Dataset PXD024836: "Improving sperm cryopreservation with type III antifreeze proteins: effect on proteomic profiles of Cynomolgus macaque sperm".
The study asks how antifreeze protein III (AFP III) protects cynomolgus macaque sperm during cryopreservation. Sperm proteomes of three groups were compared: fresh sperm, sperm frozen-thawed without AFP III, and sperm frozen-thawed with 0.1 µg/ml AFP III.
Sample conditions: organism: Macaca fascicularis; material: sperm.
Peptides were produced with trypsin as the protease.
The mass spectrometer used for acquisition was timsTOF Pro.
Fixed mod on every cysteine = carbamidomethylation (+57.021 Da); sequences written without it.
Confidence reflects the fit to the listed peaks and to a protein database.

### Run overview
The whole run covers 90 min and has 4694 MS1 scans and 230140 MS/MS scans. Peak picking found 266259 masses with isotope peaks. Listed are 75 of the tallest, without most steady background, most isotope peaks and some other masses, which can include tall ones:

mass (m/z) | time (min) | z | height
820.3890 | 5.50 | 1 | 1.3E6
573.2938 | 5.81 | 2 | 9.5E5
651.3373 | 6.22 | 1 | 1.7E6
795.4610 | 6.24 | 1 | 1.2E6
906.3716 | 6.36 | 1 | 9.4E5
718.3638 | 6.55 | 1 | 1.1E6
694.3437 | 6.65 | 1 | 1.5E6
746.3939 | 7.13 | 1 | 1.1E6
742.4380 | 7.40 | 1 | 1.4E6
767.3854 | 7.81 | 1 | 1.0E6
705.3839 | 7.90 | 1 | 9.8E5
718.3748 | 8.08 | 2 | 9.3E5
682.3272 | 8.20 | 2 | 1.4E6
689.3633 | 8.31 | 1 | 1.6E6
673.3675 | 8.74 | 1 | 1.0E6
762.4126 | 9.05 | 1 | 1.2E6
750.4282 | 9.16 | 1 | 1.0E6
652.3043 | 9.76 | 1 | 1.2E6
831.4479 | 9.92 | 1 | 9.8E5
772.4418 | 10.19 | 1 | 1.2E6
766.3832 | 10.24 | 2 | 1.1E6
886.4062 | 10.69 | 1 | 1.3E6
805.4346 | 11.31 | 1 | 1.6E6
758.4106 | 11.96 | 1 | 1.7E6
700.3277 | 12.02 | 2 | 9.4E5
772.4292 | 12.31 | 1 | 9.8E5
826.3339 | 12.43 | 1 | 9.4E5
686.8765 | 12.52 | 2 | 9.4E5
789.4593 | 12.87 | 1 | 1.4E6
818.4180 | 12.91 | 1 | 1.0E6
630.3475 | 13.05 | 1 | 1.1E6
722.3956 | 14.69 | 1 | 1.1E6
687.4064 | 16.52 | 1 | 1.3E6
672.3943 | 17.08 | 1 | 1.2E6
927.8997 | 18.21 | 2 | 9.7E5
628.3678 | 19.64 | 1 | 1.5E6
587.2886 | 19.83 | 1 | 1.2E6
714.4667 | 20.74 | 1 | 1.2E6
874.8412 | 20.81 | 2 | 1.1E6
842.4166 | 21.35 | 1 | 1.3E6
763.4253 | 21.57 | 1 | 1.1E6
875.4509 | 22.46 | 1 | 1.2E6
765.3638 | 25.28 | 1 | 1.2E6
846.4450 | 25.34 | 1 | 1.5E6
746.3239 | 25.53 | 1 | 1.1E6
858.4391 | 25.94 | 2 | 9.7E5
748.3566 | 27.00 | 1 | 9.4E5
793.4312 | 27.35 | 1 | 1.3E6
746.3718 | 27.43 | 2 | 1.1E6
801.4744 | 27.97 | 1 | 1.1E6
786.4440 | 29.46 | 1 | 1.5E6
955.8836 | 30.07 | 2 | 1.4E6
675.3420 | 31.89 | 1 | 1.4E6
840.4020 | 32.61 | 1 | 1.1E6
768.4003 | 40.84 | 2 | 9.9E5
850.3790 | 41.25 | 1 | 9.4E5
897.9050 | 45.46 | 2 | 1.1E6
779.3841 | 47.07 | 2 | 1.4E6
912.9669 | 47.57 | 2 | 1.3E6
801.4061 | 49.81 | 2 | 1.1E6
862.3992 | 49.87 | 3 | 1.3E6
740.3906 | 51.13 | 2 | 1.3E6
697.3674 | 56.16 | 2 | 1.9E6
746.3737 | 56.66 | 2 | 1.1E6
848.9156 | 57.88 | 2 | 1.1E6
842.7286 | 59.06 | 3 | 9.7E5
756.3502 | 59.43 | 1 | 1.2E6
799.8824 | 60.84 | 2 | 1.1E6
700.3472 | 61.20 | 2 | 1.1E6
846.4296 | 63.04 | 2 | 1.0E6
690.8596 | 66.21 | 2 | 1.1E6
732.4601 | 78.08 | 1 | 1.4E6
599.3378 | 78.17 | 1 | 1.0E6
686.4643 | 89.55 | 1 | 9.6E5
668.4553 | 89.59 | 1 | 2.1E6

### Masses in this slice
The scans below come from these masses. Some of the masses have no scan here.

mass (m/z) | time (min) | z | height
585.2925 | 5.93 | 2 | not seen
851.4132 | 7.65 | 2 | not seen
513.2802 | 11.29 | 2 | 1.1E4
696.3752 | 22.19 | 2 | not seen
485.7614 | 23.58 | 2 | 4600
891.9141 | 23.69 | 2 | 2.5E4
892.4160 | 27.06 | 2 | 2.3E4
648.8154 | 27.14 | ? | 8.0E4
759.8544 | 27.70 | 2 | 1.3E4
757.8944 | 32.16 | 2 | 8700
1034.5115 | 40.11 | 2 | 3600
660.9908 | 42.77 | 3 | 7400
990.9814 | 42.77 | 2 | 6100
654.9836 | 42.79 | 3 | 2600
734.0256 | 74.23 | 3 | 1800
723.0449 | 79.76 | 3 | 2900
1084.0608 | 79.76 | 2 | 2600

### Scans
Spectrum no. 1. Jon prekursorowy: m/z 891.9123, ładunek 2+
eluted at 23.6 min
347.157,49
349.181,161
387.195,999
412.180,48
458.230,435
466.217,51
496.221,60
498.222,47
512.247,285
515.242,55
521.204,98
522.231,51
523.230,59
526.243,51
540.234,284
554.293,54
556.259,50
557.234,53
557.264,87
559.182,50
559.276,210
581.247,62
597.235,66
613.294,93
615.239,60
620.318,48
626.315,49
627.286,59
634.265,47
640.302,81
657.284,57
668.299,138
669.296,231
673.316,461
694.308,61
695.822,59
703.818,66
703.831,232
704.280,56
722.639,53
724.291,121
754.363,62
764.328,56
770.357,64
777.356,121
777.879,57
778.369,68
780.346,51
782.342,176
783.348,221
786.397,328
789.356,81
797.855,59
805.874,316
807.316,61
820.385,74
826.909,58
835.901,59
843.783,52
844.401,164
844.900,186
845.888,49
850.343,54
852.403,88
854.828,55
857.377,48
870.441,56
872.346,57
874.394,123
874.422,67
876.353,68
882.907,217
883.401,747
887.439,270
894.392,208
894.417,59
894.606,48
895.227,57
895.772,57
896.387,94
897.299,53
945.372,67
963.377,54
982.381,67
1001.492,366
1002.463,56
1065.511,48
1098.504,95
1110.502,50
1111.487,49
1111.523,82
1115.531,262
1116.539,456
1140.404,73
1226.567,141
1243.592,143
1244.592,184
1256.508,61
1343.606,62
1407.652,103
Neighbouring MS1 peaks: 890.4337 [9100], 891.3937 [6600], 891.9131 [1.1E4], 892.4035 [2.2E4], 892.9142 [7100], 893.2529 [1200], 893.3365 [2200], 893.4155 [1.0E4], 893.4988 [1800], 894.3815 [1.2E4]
Peptide: ATGFYQNNTLNTAPDR
Conf.: 0.99
Other candidates: n/a
Matched peaks: 387.20 -> y3, 883.40 -> p-NH3++, 673.32 -> y6, 458.23 -> y4, 1001.49 -> y9, 786.40 -> y7, 805.87 -> y14++, 512.25 -> a5, 540.23 -> b5, 887.44 -> y8, 1115.53 -> y10, 703.83 -> y12++, 882.91 -> p-H2O++, 559.28 -> y5, 1244.59 -> y11 isotope, 782.34 -> b7, 1243.59 -> y11, 1226.57 -> y11-NH3, 668.30 -> b6, 777.36 -> y13++, 1098.50 -> y10-NH3, 896.39 -> b8, 613.29 -> y11-H2O++, 640.30 -> a6, 764.33 -> b7-H2O, 870.44 -> y8-NH3, 522.23 -> b5-H2O, 1110.50 -> b10

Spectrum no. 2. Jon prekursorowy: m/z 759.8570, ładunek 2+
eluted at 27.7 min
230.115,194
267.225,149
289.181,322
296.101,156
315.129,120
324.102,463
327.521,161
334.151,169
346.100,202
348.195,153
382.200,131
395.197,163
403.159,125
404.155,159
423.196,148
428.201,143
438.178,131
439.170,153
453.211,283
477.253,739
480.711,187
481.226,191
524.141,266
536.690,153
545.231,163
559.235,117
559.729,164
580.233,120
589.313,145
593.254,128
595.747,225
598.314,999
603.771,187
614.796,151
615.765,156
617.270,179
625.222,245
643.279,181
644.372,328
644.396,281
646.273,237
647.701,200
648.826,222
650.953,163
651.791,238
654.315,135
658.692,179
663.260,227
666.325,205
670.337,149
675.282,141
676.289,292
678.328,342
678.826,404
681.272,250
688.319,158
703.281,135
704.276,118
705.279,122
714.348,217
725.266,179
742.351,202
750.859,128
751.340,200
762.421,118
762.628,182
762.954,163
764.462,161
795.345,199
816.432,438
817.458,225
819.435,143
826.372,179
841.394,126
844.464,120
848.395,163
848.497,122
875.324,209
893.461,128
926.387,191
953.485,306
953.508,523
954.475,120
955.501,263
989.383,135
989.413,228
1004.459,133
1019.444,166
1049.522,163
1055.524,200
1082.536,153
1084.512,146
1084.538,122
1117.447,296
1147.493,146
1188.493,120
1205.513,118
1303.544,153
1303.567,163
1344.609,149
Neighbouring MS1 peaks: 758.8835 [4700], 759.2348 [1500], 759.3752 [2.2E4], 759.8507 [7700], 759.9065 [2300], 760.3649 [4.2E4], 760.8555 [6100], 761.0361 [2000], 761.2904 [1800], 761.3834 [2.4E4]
Peptide: YCIEHGDLELAAK
Conf.: 0.99
Other candidates: n/a
Matched peaks: 598.31 -> y11++, 477.25 -> y9++, 953.51 -> y9, 324.10 -> b2, 816.43 -> y8, 678.83 -> y12++ isotope, 678.33 -> y12++, 289.18 -> y3, 1117.45 -> b9, 644.40 -> y6, 875.32 -> b7, 751.34 -> p-NH3++, 296.10 -> a2, 615.77 -> b10++, 1082.54 -> y10, 423.20 -> int(HGDL), 589.31 -> y11-H2O++, 675.28 -> a5, 703.28 -> b5, 438.18 -> b7++, 750.86 -> p-H2O++, 403.16 -> int(CIE), 559.24 -> b9++

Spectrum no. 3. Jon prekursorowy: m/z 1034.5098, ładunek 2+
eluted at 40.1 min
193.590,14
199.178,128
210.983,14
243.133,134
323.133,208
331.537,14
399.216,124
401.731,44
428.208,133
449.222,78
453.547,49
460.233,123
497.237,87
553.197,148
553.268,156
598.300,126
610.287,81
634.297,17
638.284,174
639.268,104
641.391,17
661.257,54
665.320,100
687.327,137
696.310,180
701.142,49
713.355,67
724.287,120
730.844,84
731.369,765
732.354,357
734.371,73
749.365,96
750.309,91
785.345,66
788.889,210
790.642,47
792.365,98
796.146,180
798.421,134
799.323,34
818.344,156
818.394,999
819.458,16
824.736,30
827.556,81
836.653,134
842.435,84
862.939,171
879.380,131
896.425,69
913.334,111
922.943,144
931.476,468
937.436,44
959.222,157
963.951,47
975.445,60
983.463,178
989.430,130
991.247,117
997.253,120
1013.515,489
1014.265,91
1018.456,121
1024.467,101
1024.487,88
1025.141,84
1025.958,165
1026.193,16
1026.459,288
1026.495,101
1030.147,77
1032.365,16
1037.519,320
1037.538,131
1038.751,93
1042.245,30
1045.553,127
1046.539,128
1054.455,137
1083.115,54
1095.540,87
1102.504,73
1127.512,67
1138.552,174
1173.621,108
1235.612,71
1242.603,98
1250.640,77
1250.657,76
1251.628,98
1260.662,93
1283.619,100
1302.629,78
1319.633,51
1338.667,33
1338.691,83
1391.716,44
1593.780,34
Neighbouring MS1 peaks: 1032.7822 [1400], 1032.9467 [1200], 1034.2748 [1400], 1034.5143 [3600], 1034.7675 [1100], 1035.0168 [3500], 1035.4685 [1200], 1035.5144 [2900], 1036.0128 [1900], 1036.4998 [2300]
Peptide: LETMYK[Carbamyl]SQLLSPGQTSNK
Conf.: 0.40
Other candidates: n/a
Matched peaks: 818.39 -> y8, 731.37 -> y7, 931.48 -> y9, 788.89 -> y14-NH3++, 638.28 -> b5, 862.94 -> y15++, 243.13 -> b2, 879.38 -> b7-NH3, 792.37 -> b6-NH3, 1024.49 -> b8, 610.29 -> a5, 1250.64 -> b10, 896.43 -> b7, 713.36 -> y7-H2O

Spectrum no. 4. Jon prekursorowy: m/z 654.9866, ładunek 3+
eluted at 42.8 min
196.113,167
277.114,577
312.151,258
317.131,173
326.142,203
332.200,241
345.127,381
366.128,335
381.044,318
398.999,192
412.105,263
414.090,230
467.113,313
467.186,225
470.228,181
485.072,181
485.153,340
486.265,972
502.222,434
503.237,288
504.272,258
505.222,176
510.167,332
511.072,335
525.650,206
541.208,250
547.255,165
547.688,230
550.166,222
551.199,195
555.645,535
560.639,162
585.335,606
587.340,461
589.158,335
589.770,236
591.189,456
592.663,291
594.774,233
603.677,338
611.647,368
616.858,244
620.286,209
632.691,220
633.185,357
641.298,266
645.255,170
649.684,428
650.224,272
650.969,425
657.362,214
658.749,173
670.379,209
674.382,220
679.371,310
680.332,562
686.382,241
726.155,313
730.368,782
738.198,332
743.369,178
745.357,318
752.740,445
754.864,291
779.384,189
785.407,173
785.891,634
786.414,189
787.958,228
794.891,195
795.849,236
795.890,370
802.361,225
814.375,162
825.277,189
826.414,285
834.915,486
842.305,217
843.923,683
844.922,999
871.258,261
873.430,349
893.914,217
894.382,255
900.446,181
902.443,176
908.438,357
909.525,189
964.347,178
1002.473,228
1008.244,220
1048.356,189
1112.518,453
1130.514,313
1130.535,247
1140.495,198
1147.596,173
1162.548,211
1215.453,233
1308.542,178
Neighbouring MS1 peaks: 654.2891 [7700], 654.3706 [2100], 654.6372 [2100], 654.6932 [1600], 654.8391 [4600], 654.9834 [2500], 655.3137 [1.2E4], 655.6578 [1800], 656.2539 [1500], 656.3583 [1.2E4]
Peptide: unassigned

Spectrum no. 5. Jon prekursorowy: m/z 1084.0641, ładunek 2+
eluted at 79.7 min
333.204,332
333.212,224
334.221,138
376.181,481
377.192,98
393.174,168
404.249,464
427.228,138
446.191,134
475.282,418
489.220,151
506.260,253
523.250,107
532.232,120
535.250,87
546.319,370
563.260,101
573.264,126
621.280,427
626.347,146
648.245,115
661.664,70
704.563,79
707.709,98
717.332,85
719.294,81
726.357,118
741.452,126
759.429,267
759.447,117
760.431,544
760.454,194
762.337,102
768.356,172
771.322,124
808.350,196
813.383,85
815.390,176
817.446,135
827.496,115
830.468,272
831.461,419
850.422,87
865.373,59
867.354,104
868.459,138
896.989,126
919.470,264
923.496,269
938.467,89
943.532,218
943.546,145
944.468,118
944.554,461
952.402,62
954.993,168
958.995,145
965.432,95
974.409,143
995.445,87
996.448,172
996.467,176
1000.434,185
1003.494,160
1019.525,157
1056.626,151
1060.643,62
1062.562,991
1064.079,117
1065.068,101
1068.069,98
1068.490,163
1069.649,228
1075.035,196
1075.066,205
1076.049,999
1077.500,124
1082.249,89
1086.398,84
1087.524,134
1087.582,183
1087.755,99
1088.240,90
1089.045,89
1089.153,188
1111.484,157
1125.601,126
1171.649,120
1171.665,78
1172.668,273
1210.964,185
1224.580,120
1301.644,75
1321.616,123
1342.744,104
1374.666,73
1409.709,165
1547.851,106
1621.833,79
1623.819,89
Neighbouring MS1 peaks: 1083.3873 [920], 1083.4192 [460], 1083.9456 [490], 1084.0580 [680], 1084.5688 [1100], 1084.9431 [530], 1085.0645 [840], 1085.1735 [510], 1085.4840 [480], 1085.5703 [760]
Peptide: LFDASSFGK[Carbamyl]DLLAGGVAAAVSK
Conf.: 0.90
Other candidates: n/a
Matched peaks: 376.18 -> b3, 404.25 -> y4, 621.28 -> b6, 475.28 -> y5, 546.32 -> y6, 830.47 -> y10, 759.43 -> y9, 333.21 -> y3, 1075.07 -> p-H2O++, 996.47 -> b9, 768.36 -> b7, 393.17 -> int(ASSF), 1111.48 -> b10, 1056.63 -> y12, 943.55 -> y11, 959.00 -> b20-NH3++, 817.45 -> y17++, 1224.58 -> b11, 1342.74 -> y14, 1621.83 -> b16, 1171.67 -> y13

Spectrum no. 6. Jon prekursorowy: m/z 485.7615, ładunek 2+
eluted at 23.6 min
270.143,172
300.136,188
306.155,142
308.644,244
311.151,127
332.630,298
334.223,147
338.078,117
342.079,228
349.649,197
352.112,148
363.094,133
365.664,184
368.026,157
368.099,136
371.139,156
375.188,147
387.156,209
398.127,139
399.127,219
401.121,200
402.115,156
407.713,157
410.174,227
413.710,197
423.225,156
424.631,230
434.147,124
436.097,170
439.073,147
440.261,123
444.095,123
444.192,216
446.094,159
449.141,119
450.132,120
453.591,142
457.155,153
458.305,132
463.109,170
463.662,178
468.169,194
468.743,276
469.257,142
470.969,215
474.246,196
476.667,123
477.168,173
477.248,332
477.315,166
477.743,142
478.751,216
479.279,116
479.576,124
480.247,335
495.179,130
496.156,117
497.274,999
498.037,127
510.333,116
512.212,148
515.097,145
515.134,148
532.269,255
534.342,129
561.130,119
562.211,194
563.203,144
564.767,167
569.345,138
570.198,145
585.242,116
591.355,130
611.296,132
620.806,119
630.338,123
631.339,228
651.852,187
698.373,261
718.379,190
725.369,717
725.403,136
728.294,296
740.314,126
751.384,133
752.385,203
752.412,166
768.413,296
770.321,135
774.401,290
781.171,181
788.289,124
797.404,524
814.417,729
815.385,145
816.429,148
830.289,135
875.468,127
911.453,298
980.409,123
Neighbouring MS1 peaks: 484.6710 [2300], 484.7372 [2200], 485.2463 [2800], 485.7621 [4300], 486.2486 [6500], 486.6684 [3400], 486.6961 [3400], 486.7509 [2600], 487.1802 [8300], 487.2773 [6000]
Peptide: RPSVGPMAR
Conf.: 0.95
Other candidates: n/a
Matched peaks: 497.27 -> b5, 814.42 -> y8, 725.37 -> b7, 480.25 -> b5-NH3, 477.25 -> p-NH3++, 474.25 -> y4, 300.14 -> int(PMA), 407.71 -> y8++, 440.26 -> b4, 630.34 -> y6

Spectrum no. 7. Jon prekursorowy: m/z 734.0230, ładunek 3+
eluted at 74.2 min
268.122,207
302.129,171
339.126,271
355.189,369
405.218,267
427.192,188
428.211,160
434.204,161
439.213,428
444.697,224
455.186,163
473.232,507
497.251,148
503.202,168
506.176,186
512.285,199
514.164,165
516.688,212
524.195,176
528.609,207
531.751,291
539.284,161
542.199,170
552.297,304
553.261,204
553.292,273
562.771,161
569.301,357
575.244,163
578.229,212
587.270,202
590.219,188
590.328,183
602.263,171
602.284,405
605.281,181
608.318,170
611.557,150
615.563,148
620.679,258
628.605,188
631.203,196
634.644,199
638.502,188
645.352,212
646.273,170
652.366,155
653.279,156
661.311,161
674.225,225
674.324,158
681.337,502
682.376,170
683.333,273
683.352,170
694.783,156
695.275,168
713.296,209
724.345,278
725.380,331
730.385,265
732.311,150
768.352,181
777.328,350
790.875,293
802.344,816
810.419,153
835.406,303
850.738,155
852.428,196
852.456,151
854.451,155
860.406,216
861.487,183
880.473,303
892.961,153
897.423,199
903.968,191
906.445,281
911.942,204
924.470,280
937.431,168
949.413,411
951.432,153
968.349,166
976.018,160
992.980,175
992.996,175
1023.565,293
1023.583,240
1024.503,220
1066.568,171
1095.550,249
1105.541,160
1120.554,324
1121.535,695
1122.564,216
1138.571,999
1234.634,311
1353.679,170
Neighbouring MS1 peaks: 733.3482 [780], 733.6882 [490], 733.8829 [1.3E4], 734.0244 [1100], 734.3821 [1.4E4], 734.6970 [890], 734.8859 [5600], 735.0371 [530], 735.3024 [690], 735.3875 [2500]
Peptide: TASNVEEAFINTAK[Carbamyl]EIYEK
Conf.: 0.90
Other candidates: n/a
Matched peaks: 1138.57 -> y9, 802.34 -> b8, 1121.54 -> y9-NH3, 473.23 -> b5, 681.34 -> y5, 439.21 -> y3, 949.41 -> b9, 602.28 -> b6, 1120.55 -> y9-H2O, 1234.63 -> y10-NH3, 552.30 -> y4, 835.41 -> y6-NH3, 906.45 -> y7-NH3, 1024.50 -> y8, 713.30 -> b7-H2O, 852.46 -> y6

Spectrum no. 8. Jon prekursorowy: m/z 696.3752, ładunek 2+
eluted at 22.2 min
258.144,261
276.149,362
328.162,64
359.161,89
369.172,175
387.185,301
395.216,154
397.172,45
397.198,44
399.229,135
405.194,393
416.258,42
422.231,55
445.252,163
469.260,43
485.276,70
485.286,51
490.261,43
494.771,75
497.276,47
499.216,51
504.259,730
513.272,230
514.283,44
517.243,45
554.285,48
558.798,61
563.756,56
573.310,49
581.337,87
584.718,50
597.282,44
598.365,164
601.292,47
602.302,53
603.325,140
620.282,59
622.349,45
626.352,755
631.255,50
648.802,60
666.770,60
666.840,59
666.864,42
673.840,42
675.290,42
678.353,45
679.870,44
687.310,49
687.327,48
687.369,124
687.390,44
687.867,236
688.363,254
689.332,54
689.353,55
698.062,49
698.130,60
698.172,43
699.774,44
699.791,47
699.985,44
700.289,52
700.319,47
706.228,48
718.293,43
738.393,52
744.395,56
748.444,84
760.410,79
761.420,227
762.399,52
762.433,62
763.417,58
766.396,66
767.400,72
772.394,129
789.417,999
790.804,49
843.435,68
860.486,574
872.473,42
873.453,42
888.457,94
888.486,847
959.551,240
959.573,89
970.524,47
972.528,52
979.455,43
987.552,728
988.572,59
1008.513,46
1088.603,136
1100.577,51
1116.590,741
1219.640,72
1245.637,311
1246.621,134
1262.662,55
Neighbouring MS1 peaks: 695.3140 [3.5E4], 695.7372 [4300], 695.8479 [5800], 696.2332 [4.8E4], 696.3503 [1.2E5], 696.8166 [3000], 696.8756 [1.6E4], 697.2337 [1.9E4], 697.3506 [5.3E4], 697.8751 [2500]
Peptide: RLENLYVVEEK
Conf.: 0.99
Other candidates: n/a
Matched peaks: 789.42 -> b6, 888.49 -> b7, 626.35 -> b5, 1116.59 -> b9, 504.26 -> y4, 987.55 -> b8, 860.49 -> a7, 405.19 -> y3, 276.15 -> y2, 1245.64 -> b10, 387.19 -> y3-H2O, 258.14 -> y2-H2O, 688.36 -> p-NH3++ isotope, 959.55 -> a8, 687.87 -> p-NH3++, 513.27 -> b4, 761.42 -> a6, 598.37 -> a5, 395.22 -> b6++, 603.33 -> y5, 1088.60 -> a9, 399.23 -> b3, 772.39 -> b6-NH3, 687.37 -> p-H2O++, 485.28 -> b8-H2O++, 766.40 -> y6, 558.80 -> b9++, 970.52 -> b8-NH3, 490.26 -> int(NLYV)

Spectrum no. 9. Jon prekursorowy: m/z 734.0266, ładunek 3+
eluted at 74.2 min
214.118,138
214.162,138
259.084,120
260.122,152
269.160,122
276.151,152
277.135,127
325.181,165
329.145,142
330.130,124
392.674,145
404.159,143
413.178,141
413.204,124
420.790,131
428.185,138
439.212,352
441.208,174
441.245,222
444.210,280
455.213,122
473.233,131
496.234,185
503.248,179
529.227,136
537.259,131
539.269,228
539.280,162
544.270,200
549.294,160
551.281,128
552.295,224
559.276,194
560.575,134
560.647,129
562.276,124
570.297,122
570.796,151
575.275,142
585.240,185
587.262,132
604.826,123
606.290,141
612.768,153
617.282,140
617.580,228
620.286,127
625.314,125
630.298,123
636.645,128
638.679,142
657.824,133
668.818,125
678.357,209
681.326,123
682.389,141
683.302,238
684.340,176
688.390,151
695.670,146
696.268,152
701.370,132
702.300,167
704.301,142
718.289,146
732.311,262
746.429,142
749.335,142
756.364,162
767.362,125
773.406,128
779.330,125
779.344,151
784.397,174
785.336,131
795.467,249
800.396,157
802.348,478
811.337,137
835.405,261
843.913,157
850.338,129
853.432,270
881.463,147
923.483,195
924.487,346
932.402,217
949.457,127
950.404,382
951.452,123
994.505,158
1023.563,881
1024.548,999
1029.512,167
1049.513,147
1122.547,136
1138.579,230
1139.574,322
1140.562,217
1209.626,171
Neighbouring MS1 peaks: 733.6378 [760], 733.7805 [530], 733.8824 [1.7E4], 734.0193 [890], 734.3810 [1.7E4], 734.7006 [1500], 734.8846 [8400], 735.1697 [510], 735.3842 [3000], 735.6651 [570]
The same precursor as scan 7 and at about the same time. The peaks in common include that scan's b5, b8, y3, y4 and y9.
Peptide: TASNVEEAFINTAK[Carbamyl]EIYEK
Conf.: 0.70
Other candidates: TASNVEEAFINTAKEIYEK[Carbamyl] - 0.20
Matched peaks under the best match: 1024.55 -> y8, 802.35 -> b8, 439.21 -> y3, 1139.57 -> y9 isotope, 835.41 -> y6-NH3, 1138.58 -> y9, 552.30 -> y4, 932.40 -> b9-NH3, 923.48 -> y7, 585.24 -> b6-NH3, 260.12 -> b3, 276.15 -> y2, 473.23 -> b5, 785.34 -> b8-NH3, 330.13 -> int(EEA), 455.21 -> b5-H2O

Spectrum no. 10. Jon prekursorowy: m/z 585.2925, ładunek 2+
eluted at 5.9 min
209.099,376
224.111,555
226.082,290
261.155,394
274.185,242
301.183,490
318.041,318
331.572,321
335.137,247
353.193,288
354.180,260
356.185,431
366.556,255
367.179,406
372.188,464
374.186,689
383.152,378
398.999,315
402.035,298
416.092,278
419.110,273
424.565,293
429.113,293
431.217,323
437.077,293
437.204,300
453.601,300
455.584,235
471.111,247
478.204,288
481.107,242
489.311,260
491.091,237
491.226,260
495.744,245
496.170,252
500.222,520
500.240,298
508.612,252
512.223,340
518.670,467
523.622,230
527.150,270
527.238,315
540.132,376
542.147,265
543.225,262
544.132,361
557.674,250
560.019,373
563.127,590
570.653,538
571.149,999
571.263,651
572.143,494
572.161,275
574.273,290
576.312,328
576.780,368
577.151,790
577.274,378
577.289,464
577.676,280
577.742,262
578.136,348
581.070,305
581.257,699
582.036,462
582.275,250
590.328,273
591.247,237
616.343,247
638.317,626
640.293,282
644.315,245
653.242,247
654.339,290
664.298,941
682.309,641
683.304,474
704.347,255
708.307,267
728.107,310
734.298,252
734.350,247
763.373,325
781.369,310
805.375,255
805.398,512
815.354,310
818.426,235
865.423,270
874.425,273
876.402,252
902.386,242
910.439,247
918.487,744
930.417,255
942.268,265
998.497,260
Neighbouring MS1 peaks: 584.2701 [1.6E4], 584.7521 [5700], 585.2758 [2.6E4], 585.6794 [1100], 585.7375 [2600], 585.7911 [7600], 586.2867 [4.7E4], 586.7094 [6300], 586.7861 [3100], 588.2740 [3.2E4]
Peptide: HNLTDTVQNK
Conf.: 0.99
Other candidates: n/a
Matched peaks: 664.30 -> b6-H2O, 918.49 -> y8, 581.26 -> b5, 682.31 -> b6, 224.11 -> a2, 805.40 -> y7, 372.19 -> y3-NH3, 261.16 -> y2, 576.78 -> p-NH3++, 763.37 -> b7-H2O, 781.37 -> b7, 704.35 -> y6

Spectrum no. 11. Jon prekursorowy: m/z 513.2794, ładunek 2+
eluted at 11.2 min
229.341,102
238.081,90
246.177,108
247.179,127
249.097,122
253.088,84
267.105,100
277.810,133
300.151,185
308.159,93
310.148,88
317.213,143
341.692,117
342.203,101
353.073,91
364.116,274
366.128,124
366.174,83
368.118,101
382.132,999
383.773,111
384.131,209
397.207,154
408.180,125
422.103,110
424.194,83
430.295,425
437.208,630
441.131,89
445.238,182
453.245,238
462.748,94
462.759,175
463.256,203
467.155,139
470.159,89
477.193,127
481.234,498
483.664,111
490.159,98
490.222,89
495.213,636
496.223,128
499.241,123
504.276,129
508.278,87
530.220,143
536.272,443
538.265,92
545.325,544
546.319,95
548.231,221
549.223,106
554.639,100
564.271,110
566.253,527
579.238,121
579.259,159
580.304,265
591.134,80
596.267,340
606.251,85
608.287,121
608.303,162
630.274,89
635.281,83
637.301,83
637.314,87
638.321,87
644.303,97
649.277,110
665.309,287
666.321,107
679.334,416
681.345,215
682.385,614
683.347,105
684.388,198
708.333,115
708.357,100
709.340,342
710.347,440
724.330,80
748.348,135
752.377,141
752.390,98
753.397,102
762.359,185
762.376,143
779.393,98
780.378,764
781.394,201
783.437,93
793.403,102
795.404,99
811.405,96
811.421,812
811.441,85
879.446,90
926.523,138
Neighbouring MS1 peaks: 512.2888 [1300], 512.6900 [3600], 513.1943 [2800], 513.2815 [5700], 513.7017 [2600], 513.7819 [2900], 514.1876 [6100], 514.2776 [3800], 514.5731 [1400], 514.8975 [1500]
Peptide: TLEHDLAVK
Conf.: 0.99
Other candidates: n/a
Matched peaks: 382.13 -> int(EHD), 811.42 -> y7, 780.38 -> b7, 495.21 -> int(LEHD), 437.21 -> int(HDLA), 682.39 -> y6, 545.33 -> y5, 481.23 -> b4, 430.30 -> y4, 709.34 -> b6, 596.27 -> b5, 681.35 -> a6, 463.26 -> y8++ isotope, 300.15 -> int(DLA), 462.76 -> y8++, 397.21 -> y7-H2O++, 317.21 -> y3, 762.38 -> b7-H2O, 504.28 -> p-H2O++, 341.69 -> y6++, 246.18 -> y2, 793.40 -> y7-H2O, 879.45 -> b8, 366.17 -> int(HDL)

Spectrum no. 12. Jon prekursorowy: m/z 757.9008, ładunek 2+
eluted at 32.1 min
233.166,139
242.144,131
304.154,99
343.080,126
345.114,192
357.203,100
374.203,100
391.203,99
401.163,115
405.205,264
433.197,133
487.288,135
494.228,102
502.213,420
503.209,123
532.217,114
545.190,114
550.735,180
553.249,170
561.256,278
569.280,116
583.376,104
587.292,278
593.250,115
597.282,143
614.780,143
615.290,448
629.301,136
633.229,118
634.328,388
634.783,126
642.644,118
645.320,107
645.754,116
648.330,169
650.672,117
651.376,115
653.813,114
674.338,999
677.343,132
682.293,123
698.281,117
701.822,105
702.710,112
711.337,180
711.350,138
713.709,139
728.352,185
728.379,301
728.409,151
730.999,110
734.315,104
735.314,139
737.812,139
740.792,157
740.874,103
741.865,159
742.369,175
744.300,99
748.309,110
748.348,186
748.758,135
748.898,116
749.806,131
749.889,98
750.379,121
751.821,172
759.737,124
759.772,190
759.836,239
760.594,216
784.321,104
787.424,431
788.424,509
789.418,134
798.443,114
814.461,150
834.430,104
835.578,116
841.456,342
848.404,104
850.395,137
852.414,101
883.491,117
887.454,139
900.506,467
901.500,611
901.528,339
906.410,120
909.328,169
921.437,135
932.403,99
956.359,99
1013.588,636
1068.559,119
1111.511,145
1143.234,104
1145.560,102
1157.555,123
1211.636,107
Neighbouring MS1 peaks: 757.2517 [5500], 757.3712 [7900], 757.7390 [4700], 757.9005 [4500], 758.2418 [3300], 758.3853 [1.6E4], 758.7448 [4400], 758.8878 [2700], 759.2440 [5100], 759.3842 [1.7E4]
Peptide: KDEEILLLQEER
Conf.: 0.99
Other candidates: n/a
Matched peaks: 674.34 -> y5, 1013.59 -> y8, 900.51 -> y7, 615.29 -> b5, 787.42 -> y6, 502.21 -> b4, 841.46 -> b7, 728.38 -> b6, 561.26 -> y4, 587.29 -> a5, 597.28 -> b5-H2O, 711.35 -> b6-NH3, 433.20 -> y3, 748.90 -> p-H2O++, 1211.64 -> b10, 304.15 -> y2

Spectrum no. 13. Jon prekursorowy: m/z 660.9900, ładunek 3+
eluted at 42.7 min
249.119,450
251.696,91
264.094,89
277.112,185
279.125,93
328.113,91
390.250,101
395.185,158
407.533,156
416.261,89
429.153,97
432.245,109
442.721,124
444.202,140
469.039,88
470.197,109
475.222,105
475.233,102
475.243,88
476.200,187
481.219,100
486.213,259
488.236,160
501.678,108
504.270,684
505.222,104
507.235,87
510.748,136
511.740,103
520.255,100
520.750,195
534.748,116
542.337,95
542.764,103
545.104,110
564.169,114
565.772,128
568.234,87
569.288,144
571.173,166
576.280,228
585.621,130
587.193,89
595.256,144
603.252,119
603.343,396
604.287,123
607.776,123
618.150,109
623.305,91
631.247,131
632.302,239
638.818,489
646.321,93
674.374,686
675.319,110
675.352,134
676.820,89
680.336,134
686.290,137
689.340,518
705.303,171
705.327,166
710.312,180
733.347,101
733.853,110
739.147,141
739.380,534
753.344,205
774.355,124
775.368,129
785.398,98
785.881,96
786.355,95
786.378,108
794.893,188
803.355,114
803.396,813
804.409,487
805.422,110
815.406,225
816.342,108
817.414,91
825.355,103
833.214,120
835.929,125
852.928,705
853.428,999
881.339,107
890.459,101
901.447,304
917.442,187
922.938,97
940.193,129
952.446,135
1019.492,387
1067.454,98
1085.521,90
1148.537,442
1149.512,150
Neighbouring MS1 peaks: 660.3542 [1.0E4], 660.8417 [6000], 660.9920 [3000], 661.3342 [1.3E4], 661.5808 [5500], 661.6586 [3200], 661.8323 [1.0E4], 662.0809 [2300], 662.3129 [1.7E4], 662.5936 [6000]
Peptide: FEVEVTKEESEAVDTLR
Conf.: 0.99
Other candidates: n/a
Matched peaks: 853.43 -> y15++ isotope, 803.40 -> y14++, 852.93 -> y15++, 674.37 -> y6, 504.27 -> y4, 689.34 -> y12++, 638.82 -> y11++, 249.12 -> a2, 1148.54 -> y10, 603.34 -> y5, 1019.49 -> y9, 815.41 -> b7-H2O, 794.89 -> y14-NH3++, 917.44 -> y16++, 277.11 -> b2, 705.33 -> b6, 680.34 -> y12-H2O++, 565.77 -> y10-H2O++, 604.29 -> b5, 786.38 -> y7-NH3, 505.22 -> b4, 890.46 -> y8, 785.40 -> y7-H2O

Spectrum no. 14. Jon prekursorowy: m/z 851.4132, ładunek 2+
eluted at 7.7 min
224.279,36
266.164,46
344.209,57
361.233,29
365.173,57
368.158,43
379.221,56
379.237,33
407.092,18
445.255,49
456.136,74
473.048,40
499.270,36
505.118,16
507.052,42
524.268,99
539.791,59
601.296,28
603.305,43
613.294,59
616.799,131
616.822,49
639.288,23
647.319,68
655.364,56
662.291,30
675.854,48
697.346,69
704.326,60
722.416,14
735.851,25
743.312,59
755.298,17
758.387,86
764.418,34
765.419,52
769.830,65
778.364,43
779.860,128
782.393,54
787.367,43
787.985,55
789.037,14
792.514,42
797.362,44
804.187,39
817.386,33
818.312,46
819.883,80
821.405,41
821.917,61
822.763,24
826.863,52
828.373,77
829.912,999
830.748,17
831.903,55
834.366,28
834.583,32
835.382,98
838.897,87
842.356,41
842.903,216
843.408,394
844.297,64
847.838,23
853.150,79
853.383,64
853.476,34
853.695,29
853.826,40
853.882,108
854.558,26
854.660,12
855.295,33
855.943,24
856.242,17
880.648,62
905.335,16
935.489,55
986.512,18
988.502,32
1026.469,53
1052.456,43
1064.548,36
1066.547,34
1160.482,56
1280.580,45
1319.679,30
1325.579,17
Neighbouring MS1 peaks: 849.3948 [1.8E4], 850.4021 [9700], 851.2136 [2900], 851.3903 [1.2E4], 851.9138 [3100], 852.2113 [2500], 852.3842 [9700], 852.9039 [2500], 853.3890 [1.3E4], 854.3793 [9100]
Peptide: no confident match

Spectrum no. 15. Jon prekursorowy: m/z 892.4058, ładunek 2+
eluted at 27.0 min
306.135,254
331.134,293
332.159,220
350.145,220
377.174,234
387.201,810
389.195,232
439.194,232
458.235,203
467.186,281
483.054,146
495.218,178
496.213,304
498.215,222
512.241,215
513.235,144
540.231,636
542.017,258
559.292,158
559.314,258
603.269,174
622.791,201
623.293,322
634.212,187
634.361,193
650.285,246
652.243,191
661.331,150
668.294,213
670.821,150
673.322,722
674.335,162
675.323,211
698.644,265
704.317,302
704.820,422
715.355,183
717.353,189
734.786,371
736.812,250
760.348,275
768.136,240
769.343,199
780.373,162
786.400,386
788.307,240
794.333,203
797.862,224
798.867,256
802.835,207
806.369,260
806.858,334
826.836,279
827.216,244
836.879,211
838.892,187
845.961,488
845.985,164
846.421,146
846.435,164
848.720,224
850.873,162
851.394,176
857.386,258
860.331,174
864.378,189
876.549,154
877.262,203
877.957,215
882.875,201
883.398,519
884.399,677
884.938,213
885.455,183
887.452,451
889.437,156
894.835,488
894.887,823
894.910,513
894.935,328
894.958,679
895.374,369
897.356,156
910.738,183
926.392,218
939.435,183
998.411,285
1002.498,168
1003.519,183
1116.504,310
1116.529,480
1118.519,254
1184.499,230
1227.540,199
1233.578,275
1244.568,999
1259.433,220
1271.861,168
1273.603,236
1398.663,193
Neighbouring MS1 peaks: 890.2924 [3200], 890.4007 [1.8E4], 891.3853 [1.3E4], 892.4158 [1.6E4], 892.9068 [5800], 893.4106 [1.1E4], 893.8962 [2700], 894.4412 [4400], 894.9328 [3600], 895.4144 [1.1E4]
Relative to scan 1, this peptide measures about 0.99 Da heavier. Shared peaks include scan 1's b5, b6, y3, y4, y6, y7 and y8. Shifted by that mass, divided by the ion's charge: that scan's b8 to 897.36, y9 to 1002.50, y10 to 1116.53, y11 to 1244.57, y12++ to 704.32.
Peptide: ATGFYQNN[Deamidated]TLNTAPDR
Conf.: 0.85
Other candidates: ATGFYQN[Deamidated]NTLNTAPDR - 0.10
Matched peaks under the best match: 1244.57 -> y11, 387.20 -> y3, 673.32 -> y6, 540.23 -> b5, 883.40 -> p-H2O++, 1116.53 -> y10, 887.45 -> y8, 704.82 -> y12++ isotope, 786.40 -> y7, 496.21 -> int(GFYQ), 704.32 -> y12++, 998.41 -> b9, 806.37 -> y14++, 650.29 -> b6-H2O, 377.17 -> b4, 439.19 -> int(FYQ), 797.86 -> y14-NH3++, 668.29 -> b6, 458.24 -> y4, 622.79 -> y11++, 769.34 -> y13-NH3++, 1227.54 -> y11-NH3, 1002.50 -> y9, 559.29 -> y5, 897.36 -> b8

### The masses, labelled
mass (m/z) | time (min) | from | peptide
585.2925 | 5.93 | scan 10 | HNLTDTVQNK
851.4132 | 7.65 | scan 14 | not assigned
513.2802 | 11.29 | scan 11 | TLEHDLAVK
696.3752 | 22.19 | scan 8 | RLENLYVVEEK
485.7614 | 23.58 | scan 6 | RPSVGPMAR
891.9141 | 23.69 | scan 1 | ATGFYQNNTLNTAPDR
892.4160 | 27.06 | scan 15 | ATGFYQNN[Deamidated]TLNTAPDR (site uncertain)
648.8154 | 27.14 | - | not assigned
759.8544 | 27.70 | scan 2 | YCIEHGDLELAAK
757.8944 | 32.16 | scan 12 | KDEEILLLQEER
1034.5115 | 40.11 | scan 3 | LETMYK[Carbamyl]SQLLSPGQTSNK (only a guess)
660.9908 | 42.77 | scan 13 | FEVEVTKEESEAVDTLR
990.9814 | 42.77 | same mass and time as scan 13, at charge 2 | FEVEVTKEESEAVDTLR
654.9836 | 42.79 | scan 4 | not assigned
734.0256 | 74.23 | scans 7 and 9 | TASNVEEAFINTAK[Carbamyl]EIYEK
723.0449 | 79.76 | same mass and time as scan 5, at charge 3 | LFDASSFGK[Carbamyl]DLLAGGVAAAVSK
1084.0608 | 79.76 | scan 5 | LFDASSFGK[Carbamyl]DLLAGGVAAAVSK